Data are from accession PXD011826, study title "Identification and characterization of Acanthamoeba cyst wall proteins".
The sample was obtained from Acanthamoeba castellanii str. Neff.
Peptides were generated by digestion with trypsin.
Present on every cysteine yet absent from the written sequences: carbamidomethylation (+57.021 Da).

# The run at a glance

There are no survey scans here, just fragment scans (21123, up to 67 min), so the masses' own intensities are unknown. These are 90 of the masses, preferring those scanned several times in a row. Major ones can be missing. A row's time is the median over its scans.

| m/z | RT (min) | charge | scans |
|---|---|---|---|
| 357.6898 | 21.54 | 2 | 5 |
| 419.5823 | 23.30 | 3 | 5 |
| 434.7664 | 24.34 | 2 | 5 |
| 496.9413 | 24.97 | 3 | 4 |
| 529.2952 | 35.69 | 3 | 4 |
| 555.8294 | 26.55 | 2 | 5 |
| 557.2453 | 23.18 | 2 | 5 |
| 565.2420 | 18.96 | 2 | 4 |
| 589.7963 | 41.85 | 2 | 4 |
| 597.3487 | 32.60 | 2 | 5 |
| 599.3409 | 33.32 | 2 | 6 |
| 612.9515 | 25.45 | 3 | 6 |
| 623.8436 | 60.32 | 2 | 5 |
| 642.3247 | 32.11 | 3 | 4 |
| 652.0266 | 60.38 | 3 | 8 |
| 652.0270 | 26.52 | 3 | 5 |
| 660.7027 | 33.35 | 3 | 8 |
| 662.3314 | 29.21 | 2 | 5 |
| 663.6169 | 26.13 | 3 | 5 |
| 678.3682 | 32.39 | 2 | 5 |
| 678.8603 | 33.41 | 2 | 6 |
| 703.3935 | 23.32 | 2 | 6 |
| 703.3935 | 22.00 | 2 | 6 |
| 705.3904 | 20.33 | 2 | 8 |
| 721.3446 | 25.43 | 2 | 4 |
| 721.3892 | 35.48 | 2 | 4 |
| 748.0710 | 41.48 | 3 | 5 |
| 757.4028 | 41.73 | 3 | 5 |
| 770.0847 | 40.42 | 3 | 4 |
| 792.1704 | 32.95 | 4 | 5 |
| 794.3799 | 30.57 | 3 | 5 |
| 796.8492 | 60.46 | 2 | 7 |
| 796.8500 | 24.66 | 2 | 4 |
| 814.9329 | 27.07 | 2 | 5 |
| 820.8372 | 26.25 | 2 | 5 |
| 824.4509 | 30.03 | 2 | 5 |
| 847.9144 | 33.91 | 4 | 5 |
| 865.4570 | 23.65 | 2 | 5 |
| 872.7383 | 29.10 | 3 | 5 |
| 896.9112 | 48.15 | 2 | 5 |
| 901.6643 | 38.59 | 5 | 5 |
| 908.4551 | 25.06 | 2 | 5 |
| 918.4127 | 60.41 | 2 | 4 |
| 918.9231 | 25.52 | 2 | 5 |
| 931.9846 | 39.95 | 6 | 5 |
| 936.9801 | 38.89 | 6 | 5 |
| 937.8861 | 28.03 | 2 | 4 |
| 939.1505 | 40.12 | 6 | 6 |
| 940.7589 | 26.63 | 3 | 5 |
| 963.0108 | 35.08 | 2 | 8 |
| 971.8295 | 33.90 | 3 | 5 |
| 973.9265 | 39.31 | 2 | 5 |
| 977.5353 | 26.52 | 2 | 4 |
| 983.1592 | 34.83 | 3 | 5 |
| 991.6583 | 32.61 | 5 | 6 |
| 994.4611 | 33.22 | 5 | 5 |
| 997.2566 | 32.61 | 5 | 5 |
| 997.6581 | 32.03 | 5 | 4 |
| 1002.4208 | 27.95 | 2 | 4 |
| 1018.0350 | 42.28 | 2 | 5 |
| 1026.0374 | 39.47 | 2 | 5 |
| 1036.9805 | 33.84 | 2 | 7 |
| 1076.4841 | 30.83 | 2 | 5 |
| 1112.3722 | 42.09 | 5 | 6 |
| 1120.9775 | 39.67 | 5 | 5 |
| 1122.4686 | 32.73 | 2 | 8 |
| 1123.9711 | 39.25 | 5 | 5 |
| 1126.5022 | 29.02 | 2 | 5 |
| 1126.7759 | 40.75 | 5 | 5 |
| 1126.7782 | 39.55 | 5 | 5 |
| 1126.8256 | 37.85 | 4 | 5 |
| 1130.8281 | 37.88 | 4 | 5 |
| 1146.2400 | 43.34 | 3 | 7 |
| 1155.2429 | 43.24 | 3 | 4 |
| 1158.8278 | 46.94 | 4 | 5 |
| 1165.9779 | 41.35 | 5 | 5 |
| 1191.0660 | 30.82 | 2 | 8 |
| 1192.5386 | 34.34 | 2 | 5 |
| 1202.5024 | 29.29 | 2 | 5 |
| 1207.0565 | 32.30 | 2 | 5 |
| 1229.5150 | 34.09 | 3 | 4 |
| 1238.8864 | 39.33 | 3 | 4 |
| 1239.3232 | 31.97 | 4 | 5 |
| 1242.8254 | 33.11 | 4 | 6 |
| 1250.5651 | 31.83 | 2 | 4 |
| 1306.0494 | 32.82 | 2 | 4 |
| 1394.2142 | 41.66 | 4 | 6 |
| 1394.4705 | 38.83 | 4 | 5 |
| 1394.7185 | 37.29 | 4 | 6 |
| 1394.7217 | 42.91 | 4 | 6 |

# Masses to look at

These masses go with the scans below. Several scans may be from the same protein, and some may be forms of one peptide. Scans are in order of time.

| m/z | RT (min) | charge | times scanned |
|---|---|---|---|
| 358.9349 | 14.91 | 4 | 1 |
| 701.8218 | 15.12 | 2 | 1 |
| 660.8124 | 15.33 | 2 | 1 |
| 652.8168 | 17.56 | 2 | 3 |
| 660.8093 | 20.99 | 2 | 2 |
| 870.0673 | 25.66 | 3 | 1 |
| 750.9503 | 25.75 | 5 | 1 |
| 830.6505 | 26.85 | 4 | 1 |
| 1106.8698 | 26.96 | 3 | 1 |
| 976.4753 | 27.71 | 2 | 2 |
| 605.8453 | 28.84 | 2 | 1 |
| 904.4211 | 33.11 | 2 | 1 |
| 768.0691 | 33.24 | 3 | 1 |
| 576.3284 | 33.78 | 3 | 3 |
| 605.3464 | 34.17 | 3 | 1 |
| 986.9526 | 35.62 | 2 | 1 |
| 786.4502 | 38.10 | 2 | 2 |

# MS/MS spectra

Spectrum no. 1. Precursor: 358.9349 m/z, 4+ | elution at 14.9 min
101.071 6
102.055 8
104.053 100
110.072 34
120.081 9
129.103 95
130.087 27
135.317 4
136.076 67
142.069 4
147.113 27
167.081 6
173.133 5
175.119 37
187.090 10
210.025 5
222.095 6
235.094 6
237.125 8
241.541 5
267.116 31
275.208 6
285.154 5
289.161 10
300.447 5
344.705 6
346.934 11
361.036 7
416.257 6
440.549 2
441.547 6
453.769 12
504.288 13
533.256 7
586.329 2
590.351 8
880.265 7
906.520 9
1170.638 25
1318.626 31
Proposed sequence: MMYTSTKDSIKK
Posterior probability: 95%
Protein: Actophorin, putative (ACA1_296340, L8HMC3)
Fragment ions: 104.053 = imm M, 129.103 = y1-H2O, 136.076 = imm Y, 147.113 = y1, 130.087 = y1-NH3, 1170.638 = y10, 504.288 = y9 2+, 453.769 = y8 2+, 906.520 = y8, 590.351 = y5, 275.208 = y2, 235.094 = a2

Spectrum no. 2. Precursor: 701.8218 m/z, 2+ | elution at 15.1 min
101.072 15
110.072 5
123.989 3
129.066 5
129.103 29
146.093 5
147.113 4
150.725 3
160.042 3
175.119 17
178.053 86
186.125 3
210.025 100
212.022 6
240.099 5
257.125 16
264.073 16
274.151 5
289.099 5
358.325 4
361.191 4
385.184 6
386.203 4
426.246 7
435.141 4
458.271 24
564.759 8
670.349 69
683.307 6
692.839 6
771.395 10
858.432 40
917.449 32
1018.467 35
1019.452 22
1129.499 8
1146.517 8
Proposed sequence: AGQQCSTPDSPVR
Posterior probability: 99%
Protein: Eukaryotic initiation factor, putative (ACA1_163130, L8H146)
Fragment ions: 670.349 = y6, 858.432 = y8, 1018.467 = y9, 458.271 = y4, 175.119 = y1, 257.125 = b3, 101.072 = a2, 771.395 = y7, 1146.517 = y10, 564.759 = y10-H2O 2+, 1129.499 = y10-NH3, 385.184 = b4, 289.099 = int. QC, 129.066 = b2, 240.099 = b3-NH3, 386.203 = y7 2+

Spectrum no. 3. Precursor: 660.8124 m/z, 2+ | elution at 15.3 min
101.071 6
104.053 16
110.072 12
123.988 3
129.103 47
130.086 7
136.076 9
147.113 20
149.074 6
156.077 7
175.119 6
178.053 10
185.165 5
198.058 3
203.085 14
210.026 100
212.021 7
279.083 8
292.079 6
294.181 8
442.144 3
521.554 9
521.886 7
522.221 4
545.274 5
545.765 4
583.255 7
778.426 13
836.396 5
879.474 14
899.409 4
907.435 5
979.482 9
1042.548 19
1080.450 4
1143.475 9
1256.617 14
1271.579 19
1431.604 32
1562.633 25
Proposed sequence: M[+15.9949]MYTSTKDSIK
Posterior probability: 60%
Not ruled out: MM[+15.9949]YTSTKDSIK [30%]
The peaks do not settle the modification site.
Protein: Actophorin, putative (ACA1_296340, L8HMC3)
Fragment ions, assuming the first: 129.103 = y1-H2O, 147.113 = y1, 1042.548 = y9, 104.053 = imm M, 879.474 = y8, 778.426 = y7, 136.076 = imm Y, 279.083 = b2, 130.086 = y1-NH3, 522.221 = b9-H2O 2+, 442.144 = b3

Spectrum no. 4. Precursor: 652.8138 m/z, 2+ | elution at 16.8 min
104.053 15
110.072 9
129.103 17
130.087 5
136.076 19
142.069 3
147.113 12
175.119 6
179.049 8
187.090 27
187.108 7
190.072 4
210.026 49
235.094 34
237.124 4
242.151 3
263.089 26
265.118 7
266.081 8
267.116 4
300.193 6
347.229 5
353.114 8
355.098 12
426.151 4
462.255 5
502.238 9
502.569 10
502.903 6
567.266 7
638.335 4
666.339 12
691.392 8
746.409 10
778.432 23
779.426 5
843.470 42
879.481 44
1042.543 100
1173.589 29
Against scan 1, the neutral mass is about 128.10 Da lighter. The peaks in common include scan 1's y1. Moved by the same mass: scan 1's y5 to 462.255 (y4 here), y8 to 778.432 (y7 here), y10 to 1042.543 (y9 here).
Proposed sequence: MMYTSTKDSIK
Posterior probability: 99%
Protein: Actophorin, putative (ACA1_296340, L8HMC3)
Fragment ions: 1042.543 = y9, 879.481 = y8, 235.094 = a2, 1173.589 = y10, 263.089 = b2, 778.432 = y7, 136.076 = imm Y, 129.103 = y1-H2O, 104.053 = imm M, 147.113 = y1, 265.118 = int. YT, 347.229 = y3, 130.087 = y1-NH3, 462.255 = y4, 426.151 = b3, 237.124 = int. YT-CO

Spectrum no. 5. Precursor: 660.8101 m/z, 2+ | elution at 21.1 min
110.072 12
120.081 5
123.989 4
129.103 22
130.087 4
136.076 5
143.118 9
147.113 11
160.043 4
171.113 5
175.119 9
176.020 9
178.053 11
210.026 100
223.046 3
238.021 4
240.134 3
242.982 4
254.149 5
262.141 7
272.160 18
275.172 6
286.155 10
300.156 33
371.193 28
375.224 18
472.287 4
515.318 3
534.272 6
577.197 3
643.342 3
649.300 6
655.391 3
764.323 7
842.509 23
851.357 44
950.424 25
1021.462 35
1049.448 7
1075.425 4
Proposed sequence: [+42.0106]-SGIAVSDDCVQK
Posterior probability: 99%
Protein: Actophorin, putative (ACA1_296340, L8HMC3)
Fragment ions: 851.357 = y7, 1021.462 = y9, 300.156 = b3, 371.193 = b4, 950.424 = y8, 129.103 = y1-H2O, 272.160 = a3, 147.113 = y1, 143.118 = int. GI-CO, 764.323 = y6, 649.300 = y5, 534.272 = y4, 275.172 = y2, 171.113 = int. GI, 130.087 = y1-NH3

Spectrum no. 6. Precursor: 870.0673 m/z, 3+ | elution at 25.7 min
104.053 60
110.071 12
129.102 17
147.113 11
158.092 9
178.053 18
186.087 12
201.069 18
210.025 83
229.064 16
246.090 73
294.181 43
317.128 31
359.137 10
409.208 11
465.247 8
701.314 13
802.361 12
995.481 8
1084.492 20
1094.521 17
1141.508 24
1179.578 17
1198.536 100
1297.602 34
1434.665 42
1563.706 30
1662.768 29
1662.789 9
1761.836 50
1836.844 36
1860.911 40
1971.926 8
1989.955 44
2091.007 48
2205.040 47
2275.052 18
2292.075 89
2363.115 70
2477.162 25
Proposed sequence: MNASNTEVVVEHVGGPNATYEDFK
Posterior probability: 99%
Protein: Actophorin, putative (ACA1_296340, L8HMC3)
Fragment ions: 1198.536 = y11, 2292.075 = y21, 246.090 = b2, 2363.115 = y22, 104.053 = imm M, 1761.836 = y16, 2091.007 = y19, 2205.040 = y20, 1989.955 = y18, 294.181 = y2, 1434.665 = y13, 1860.911 = y17, 1297.602 = y12, 317.128 = b3, 1563.706 = y14, 1662.768 = y15, 2477.162 = y23, 1141.508 = y10, 1084.492 = y9, 2275.052 = y21-NH3, 1094.521 = y20-NH3 2+, 129.102 = y1-H2O, 229.064 = b2-NH3, 701.314 = y5, 802.361 = y6, 110.071 = imm H, 186.087 = int. NA, 147.113 = y1, 409.208 = y3, 158.092 = int. NA-CO, 1971.926 = y18-H2O, 995.481 = y18 2+, 465.247 = int. VVEH

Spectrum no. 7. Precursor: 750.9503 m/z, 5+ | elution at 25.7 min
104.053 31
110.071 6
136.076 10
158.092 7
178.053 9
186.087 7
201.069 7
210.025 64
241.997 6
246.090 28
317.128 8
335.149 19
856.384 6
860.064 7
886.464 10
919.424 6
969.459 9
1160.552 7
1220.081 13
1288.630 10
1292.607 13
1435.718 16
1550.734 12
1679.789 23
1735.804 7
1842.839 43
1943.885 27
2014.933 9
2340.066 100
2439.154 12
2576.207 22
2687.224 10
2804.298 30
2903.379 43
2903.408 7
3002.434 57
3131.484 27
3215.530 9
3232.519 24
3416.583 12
Proposed sequence: MNASNTEVVVEHVGGPNATYEDFKSQLPERDCR as its M+1 isotope
Posterior probability: 75%
Not ruled out: MNASN[+0.9840]TEVVVEHVGGPNATYEDFKSQLPERDCR [20%]
A deamidated peptide is hard to tell from a heavier isotope of the unmodified one.
Protein: Actophorin, putative (ACA1_296340, L8HMC3)
Fragment ions, assuming the first: 2340.066 = y20, 3002.434 = y26, 1842.839 = y14, 2903.379 = y25, 104.053 = imm M, 2804.298 = y24, 246.090 = b2, 3131.484 = y27, 1943.885 = y15, 3232.519 = y28, 1679.789 = y13, 2576.207 = y22, 335.149 = y2, 1435.718 = y11, 1220.081 = y21 2+, 2439.154 = y21, 3416.583 = y30-NH3, 1550.734 = y12, 1288.630 = y10, 136.076 = imm Y, 2687.224 = y23-H2O, 2014.933 = y16, 3215.530 = y28-NH3, 317.128 = b3, 1160.552 = y9, 1735.804 = b17, 158.092 = y1-NH3, 186.087 = int. NA, 110.071 = imm H

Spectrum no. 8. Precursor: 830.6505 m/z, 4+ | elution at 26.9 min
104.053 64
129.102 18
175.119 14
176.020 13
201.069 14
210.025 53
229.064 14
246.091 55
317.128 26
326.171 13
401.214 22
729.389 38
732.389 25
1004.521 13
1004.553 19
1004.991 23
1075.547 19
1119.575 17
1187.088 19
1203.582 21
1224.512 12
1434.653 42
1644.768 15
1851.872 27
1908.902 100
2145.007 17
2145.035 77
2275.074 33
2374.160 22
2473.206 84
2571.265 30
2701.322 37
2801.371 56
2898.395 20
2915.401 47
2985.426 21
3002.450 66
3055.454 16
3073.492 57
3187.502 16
Proposed sequence: MNASNTEVVVEHVGGPNATYEDFKSQLPER as its M+1 isotope
Posterior probability: 98%
Protein: Actophorin, putative (ACA1_296340, L8HMC3)
Fragment ions: 1908.902 = y17, 2145.035 = y19, 3002.450 = y27, 104.053 = imm M, 3073.492 = y28, 2801.371 = y25, 246.091 = b2, 2915.401 = y26, 729.389 = y6, 2571.265 = y23, 1851.872 = y16, 317.128 = b3, 401.214 = y3, 2985.426 = y27-NH3, 2898.395 = y26-NH3, 1004.553 = y8, 1187.088 = y21 2+, 1119.575 = y9, 3055.454 = y28-H2O, 3187.502 = y29, 175.119 = y1, 229.064 = b2-NH3

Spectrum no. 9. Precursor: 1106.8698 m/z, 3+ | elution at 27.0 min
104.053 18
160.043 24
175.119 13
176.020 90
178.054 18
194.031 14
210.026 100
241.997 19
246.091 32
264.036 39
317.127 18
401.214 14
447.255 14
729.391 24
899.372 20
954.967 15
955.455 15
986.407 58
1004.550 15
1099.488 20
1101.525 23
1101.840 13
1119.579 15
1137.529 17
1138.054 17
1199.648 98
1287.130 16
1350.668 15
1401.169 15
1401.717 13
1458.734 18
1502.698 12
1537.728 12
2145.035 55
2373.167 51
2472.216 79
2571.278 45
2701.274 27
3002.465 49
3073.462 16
Relative to scan 6, this peptide measures about 710.41 Da heavier. The peaks in common include that scan's b2 and b3. Shifted by that mass, divided by the ion's charge: that scan's y13 to 2145.035 (y19 here), y15 to 2373.167 (y21 here), y16 to 2472.216 (y22 here), y17 to 2571.278 (y23 here), y18 2+ to 1350.668 (y24 2+ here).
Proposed sequence: MNASNTEVVVEHVGGPNATYEDFKSQLPER
Posterior probability: 90%
Protein: Actophorin, putative (ACA1_296340, L8HMC3)
Fragment ions: 2472.216 = y22, 2145.035 = y19, 2373.167 = y21, 3002.465 = y27, 2571.278 = y23, 246.091 = b2, 729.391 = y6, 317.127 = b3, 104.053 = imm M, 1137.529 = y20 2+, 3073.462 = y28, 1350.668 = y24 2+, 1119.579 = y9, 954.967 = y17 2+, 1004.550 = y8, 401.214 = y3, 175.119 = y1

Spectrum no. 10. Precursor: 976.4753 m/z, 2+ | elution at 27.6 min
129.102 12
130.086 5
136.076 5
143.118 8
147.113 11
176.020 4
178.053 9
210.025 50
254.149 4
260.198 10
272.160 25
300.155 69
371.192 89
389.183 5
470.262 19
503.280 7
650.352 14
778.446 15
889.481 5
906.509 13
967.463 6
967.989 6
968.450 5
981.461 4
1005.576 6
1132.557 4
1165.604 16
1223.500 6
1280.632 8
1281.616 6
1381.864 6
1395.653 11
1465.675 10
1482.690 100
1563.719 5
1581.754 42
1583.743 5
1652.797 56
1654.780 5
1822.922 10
Relative to scan 5, this peptide measures about 631.33 Da heavier. Recurring here: that scan's b3, b4 and y1. Shifted by that mass: that scan's y2 to 906.509 (y7 here), y4 to 1165.604 (y9 here), y5 to 1280.632 (y10 here), y6 to 1395.653 (y11 here), y7 to 1482.690 (y12 here).
Proposed sequence: [+42.0106]-SGIAVSDDCVQKFNELK
Posterior probability: 99%
Protein: Actophorin, putative (ACA1_296340, L8HMC3)
Fragment ions: 1482.690 = y12, 371.192 = b4, 300.155 = b3, 1652.797 = y14, 1581.754 = y13, 272.160 = a3, 470.262 = b5, 1165.604 = y9, 778.446 = y6, 650.352 = y5, 906.509 = y7, 129.102 = y1-H2O, 1395.653 = y11, 147.113 = y1, 260.198 = y2, 1465.675 = y12-NH3, 1822.922 = y16, 1280.632 = y10, 503.280 = y4, 1005.576 = y8, 967.463 = parent-H2O 2+, 889.481 = y7-NH3, 130.086 = y1-NH3, 1563.719 = b14

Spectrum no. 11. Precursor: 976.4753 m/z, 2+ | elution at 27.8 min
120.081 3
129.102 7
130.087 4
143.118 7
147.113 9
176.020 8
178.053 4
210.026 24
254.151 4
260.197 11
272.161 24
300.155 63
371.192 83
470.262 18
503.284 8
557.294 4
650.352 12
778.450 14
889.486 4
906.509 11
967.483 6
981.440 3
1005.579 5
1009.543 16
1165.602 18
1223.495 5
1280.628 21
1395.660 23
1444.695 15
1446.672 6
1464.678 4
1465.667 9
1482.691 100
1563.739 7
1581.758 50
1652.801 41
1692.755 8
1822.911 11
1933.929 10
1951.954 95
Same precursor as scan 10 and at about the same time. Recurring here: scan 10's y8, y9, y10, y11, y12, y13, y14 and y16.
Proposed sequence: [+42.0106]-SGIAVSDDCVQKFNELK
Posterior probability: 99%
Protein: Actophorin, putative (ACA1_296340, L8HMC3)
Fragment ions: 1482.691 = y12, 1951.954 = parent, 371.192 = b4, 300.155 = b3, 1581.758 = y13, 1652.801 = y14, 272.161 = a3, 1395.660 = y11, 1280.628 = y10, 1165.602 = y9, 470.262 = b5, 778.450 = y6, 650.352 = y5, 1822.911 = y16, 260.197 = y2, 906.509 = y7, 147.113 = y1, 1465.667 = y12-NH3, 503.284 = y4, 1692.755 = b15, 129.102 = y1-H2O, 1005.579 = y8, 889.486 = y7-NH3, 557.294 = b6, 130.087 = y1-NH3, 1464.678 = y12-H2O, 120.081 = imm F

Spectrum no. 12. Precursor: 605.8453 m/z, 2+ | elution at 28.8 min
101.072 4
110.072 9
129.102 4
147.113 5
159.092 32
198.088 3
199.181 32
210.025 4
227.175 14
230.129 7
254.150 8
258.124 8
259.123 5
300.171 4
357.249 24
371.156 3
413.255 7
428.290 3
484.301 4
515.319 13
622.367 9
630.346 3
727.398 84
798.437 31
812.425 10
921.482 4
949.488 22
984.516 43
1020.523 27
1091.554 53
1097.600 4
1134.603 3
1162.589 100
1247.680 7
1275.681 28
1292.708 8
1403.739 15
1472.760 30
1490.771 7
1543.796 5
Proposed sequence: ILWAPDSAPIK
Posterior probability: 99%
Protein: Actophorin, putative (ACA1_296340, L8HMC3)
Fragment ions: 727.398 = y7, 984.516 = y9, 159.092 = imm W, 199.181 = a2, 798.437 = y8, 357.249 = y3, 227.175 = b2, 515.319 = y5, 258.124 = int. WA, 413.255 = b3, 230.129 = int. WA-CO, 147.113 = y1, 1097.600 = y10, 300.171 = int. LW, 129.102 = y1-H2O, 630.346 = y6, 428.290 = y4, 371.156 = int. APDS

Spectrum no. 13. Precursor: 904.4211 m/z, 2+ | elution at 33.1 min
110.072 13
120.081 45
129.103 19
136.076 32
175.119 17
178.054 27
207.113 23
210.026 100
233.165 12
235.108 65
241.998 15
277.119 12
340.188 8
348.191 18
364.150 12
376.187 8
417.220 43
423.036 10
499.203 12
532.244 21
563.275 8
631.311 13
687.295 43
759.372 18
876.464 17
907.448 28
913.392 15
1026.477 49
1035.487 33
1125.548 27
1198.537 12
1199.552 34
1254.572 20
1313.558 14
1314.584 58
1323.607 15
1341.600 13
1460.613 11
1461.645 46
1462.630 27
Proposed sequence: YAIFDYEFQVDGGQR
Posterior probability: 99%
Protein: Actophorin, putative (ACA1_296340, L8HMC3)
Fragment ions: 235.108 = b2, 120.081 = imm F, 417.220 = y4, 1035.487 = y9, 136.076 = imm Y, 207.113 = a2, 532.244 = y5, 759.372 = y7, 348.191 = b3, 175.119 = y1, 1313.558 = y11, 631.311 = y6, 1198.537 = y10, 376.187 = int. IFD

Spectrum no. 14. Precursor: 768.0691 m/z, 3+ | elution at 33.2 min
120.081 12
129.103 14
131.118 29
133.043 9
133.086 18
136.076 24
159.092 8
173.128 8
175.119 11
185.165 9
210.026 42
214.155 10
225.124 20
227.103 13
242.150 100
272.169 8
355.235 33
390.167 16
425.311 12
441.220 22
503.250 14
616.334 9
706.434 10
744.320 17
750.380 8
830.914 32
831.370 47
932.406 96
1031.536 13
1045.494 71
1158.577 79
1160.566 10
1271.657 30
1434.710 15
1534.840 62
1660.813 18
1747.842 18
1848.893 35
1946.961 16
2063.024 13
Proposed sequence: IQLVTSPEYILLTSSTDHER
Posterior probability: 99%
Protein: Eukaryotic initiation factor, putative (ACA1_163130, L8H146)
Fragment ions: 242.150 = b2, 932.406 = y8, 1158.577 = y10, 1045.494 = y9, 831.370 = y7, 1848.893 = y16, 355.235 = b3, 830.914 = y14 2+, 1271.657 = y11, 136.076 = imm Y, 441.220 = y3, 225.124 = b2-NH3, 1660.813 = y14, 1747.842 = y15, 744.320 = y6, 390.167 = int. PEY, 1434.710 = y12, 503.250 = int. PEYI, 227.103 = int. PE, 1031.536 = b9, 175.119 = y1, 214.155 = a2, 616.334 = int. PEYIL

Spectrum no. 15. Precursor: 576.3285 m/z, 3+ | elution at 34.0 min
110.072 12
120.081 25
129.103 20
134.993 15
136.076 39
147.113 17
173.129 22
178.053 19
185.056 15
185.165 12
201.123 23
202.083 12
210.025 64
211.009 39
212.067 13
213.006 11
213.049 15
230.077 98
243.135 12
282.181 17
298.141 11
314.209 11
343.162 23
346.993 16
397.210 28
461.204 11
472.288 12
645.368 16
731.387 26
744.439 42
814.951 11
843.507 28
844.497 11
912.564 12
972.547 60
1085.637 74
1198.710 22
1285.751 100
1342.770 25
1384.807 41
Proposed sequence: DNLVSLLEVVQQNKK
Posterior probability: 99%
Protein: PCI domain containing protein (ACA1_192010, L8GQR2)
Fragment ions: 1285.751 = y11, 230.077 = b2, 1085.637 = y9, 972.547 = y8, 744.439 = y6, 1384.807 = y12, 843.507 = y7, 201.123 = int. SL, 343.162 = b3, 173.129 = int. SL-CO, 1198.710 = y10, 129.103 = y1-H2O, 147.113 = y1, 645.368 = y5, 213.049 = b2-NH3, 212.067 = b2-H2O, 202.083 = a2, 243.135 = int. LE, 314.209 = int. SLL

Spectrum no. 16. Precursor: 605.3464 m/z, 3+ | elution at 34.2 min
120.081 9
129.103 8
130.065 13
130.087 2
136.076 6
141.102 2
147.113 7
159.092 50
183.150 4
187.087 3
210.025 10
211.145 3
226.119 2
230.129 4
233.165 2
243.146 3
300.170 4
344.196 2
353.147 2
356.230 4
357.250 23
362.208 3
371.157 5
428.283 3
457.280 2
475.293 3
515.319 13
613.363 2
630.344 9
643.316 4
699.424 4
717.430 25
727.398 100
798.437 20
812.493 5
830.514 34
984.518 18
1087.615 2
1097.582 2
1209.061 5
Compared with scan 12, this peptide measures about 603.34 Da heavier. The peaks in common include that scan's y1, y3, y4, y5, y6, y7, y8 and y9. Shifted by that mass: that scan's b2 to 830.514 (b7 here).
Proposed sequence: NKITFILWAPDSAPIK
Posterior probability: 99%
Protein: Actophorin, putative (ACA1_296340, L8HMC3)
Fragment ions: 727.398 = y7, 159.092 = imm W, 830.514 = b7, 717.430 = b6, 357.250 = y3, 798.437 = y8, 984.518 = y9, 515.319 = y5, 120.081 = imm F, 630.344 = y6, 129.103 = y1-H2O, 147.113 = y1, 812.493 = b7-H2O, 371.157 = int. APDS, 356.230 = b3, 183.150 = int. PI-CO, 300.170 = int. LW, 699.424 = b6-H2O, 362.208 = int. ITF, 243.146 = b2, 475.293 = int. ITFI, 428.283 = y4, 211.145 = int. PI, 457.280 = b4, 130.087 = y1-NH3, 226.119 = b2-NH3, 344.196 = int. ITF-H2O

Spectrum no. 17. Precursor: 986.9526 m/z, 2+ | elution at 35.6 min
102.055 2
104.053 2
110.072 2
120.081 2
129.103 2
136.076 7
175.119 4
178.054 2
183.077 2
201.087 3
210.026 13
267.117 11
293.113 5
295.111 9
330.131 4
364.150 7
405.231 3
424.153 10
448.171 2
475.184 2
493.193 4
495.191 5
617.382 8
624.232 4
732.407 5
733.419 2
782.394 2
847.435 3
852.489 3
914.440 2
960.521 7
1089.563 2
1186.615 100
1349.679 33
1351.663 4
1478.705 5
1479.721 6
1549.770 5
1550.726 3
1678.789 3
Proposed sequence: MYEAEYPELDDLVMVR
Posterior probability: 99%
Protein: Eukaryotic initiation factor, putative (ACA1_163130, L8H146)
Fragment ions: 1186.615 = y10, 1349.679 = y11, 267.117 = a2, 424.153 = b3, 295.111 = b2, 617.382 = y5, 136.076 = imm Y, 364.150 = int. YEA, 960.521 = y8, 495.191 = b4, 732.407 = y6, 293.113 = int. YE, 1549.770 = y13, 175.119 = y1, 624.232 = b5, 330.131 = int. EAE, 493.193 = int. YEAE, 847.435 = y7, 405.231 = y3, 201.087 = int. EA, 1678.789 = y14, 104.053 = imm M, 102.055 = imm E, 1089.563 = y9, 183.077 = int. EA-H2O

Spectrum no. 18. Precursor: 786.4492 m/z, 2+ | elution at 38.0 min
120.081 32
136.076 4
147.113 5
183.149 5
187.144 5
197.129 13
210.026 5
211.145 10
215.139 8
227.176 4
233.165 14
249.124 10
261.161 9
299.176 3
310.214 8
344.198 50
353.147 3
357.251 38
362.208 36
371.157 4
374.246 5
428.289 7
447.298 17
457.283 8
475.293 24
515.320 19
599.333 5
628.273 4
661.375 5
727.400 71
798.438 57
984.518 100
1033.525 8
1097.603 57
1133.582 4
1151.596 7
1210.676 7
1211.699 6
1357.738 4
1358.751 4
Against scan 16, this peptide measures about 242.13 Da lighter. Recurring here: scan 16's y1, y3, y4, y5, y7, y8 and y9. Shifted by that mass: scan 16's b6 to 475.293 (b4 here).
Proposed sequence: ITFILWAPDSAPIK
Posterior probability: 99%
Protein: Actophorin, putative (ACA1_296340, L8HMC3)
Fragment ions: 984.518 = y9, 727.400 = y7, 1097.603 = y10, 798.438 = y8, 344.198 = b3-H2O, 357.251 = y3, 362.208 = b3, 120.081 = imm F, 475.293 = b4, 515.320 = y5, 447.298 = a4, 233.165 = int. FI-CO, 197.129 = b2-H2O, 249.124 = int. TF, 211.145 = int. PI, 261.161 = int. FI, 457.283 = b4-H2O, 215.139 = b2, 1210.676 = y11, 428.289 = y4, 183.149 = int. PI-CO, 147.113 = y1, 187.144 = a2, 374.246 = int. FIL, 371.157 = int. APDS, 227.176 = int. IL

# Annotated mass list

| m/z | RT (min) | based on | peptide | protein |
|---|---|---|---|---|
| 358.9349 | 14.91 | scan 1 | MMYTSTKDSIKK | Actophorin, putative (L8HMC3) |
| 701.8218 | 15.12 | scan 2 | AGQQCSTPDSPVR | Eukaryotic initiation factor, putative (L8H146) |
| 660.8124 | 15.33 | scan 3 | M[+15.9949]MYTSTKDSIK (site uncertain) | Actophorin, putative (L8HMC3) |
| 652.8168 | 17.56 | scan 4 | MMYTSTKDSIK | Actophorin, putative (L8HMC3) |
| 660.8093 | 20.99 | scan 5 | [+42.0106]-SGIAVSDDCVQK | Actophorin, putative (L8HMC3) |
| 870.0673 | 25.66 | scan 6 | MNASNTEVVVEHVGGPNATYEDFK | Actophorin, putative (L8HMC3) |
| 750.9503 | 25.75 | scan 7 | MNASNTEVVVEHVGGPNATYEDFKSQLPERDCR as its M+1 isotope (uncertain) | Actophorin, putative (L8HMC3) |
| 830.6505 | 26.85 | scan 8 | MNASNTEVVVEHVGGPNATYEDFKSQLPER as its M+1 isotope | Actophorin, putative (L8HMC3) |
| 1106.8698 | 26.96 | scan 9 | MNASNTEVVVEHVGGPNATYEDFKSQLPER | Actophorin, putative (L8HMC3) |
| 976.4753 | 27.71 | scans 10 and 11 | [+42.0106]-SGIAVSDDCVQKFNELK | Actophorin, putative (L8HMC3) |
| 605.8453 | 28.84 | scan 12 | ILWAPDSAPIK | Actophorin, putative (L8HMC3) |
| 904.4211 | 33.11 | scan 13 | YAIFDYEFQVDGGQR | Actophorin, putative (L8HMC3) |
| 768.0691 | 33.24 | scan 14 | IQLVTSPEYILLTSSTDHER | Eukaryotic initiation factor, putative (L8H146) |
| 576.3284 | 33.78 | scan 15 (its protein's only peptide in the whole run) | DNLVSLLEVVQQNKK | PCI domain containing protein (L8GQR2) (rests on one peptide) |
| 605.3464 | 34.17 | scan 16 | NKITFILWAPDSAPIK | Actophorin, putative (L8HMC3) |
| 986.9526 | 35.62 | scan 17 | MYEAEYPELDDLVMVR | Eukaryotic initiation factor, putative (L8H146) |
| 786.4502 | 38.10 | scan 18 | ITFILWAPDSAPIK | Actophorin, putative (L8HMC3) |

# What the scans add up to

- Scans 1, 3, 4, 5, 6, 7, 8, 9, 10, 11, 12, 13, 16 and 18: 11 peptides of Actophorin, putative (ACA1_296340, L8HMC3). These scans cover residues 2-18, 30-93 and 96-107 of its 138 residues.
- Scans 2, 14 and 17: 3 peptides of Eukaryotic initiation factor, putative (ACA1_163130, L8H146). These scans cover residues 31-46 and 233-265 of its 298 residues.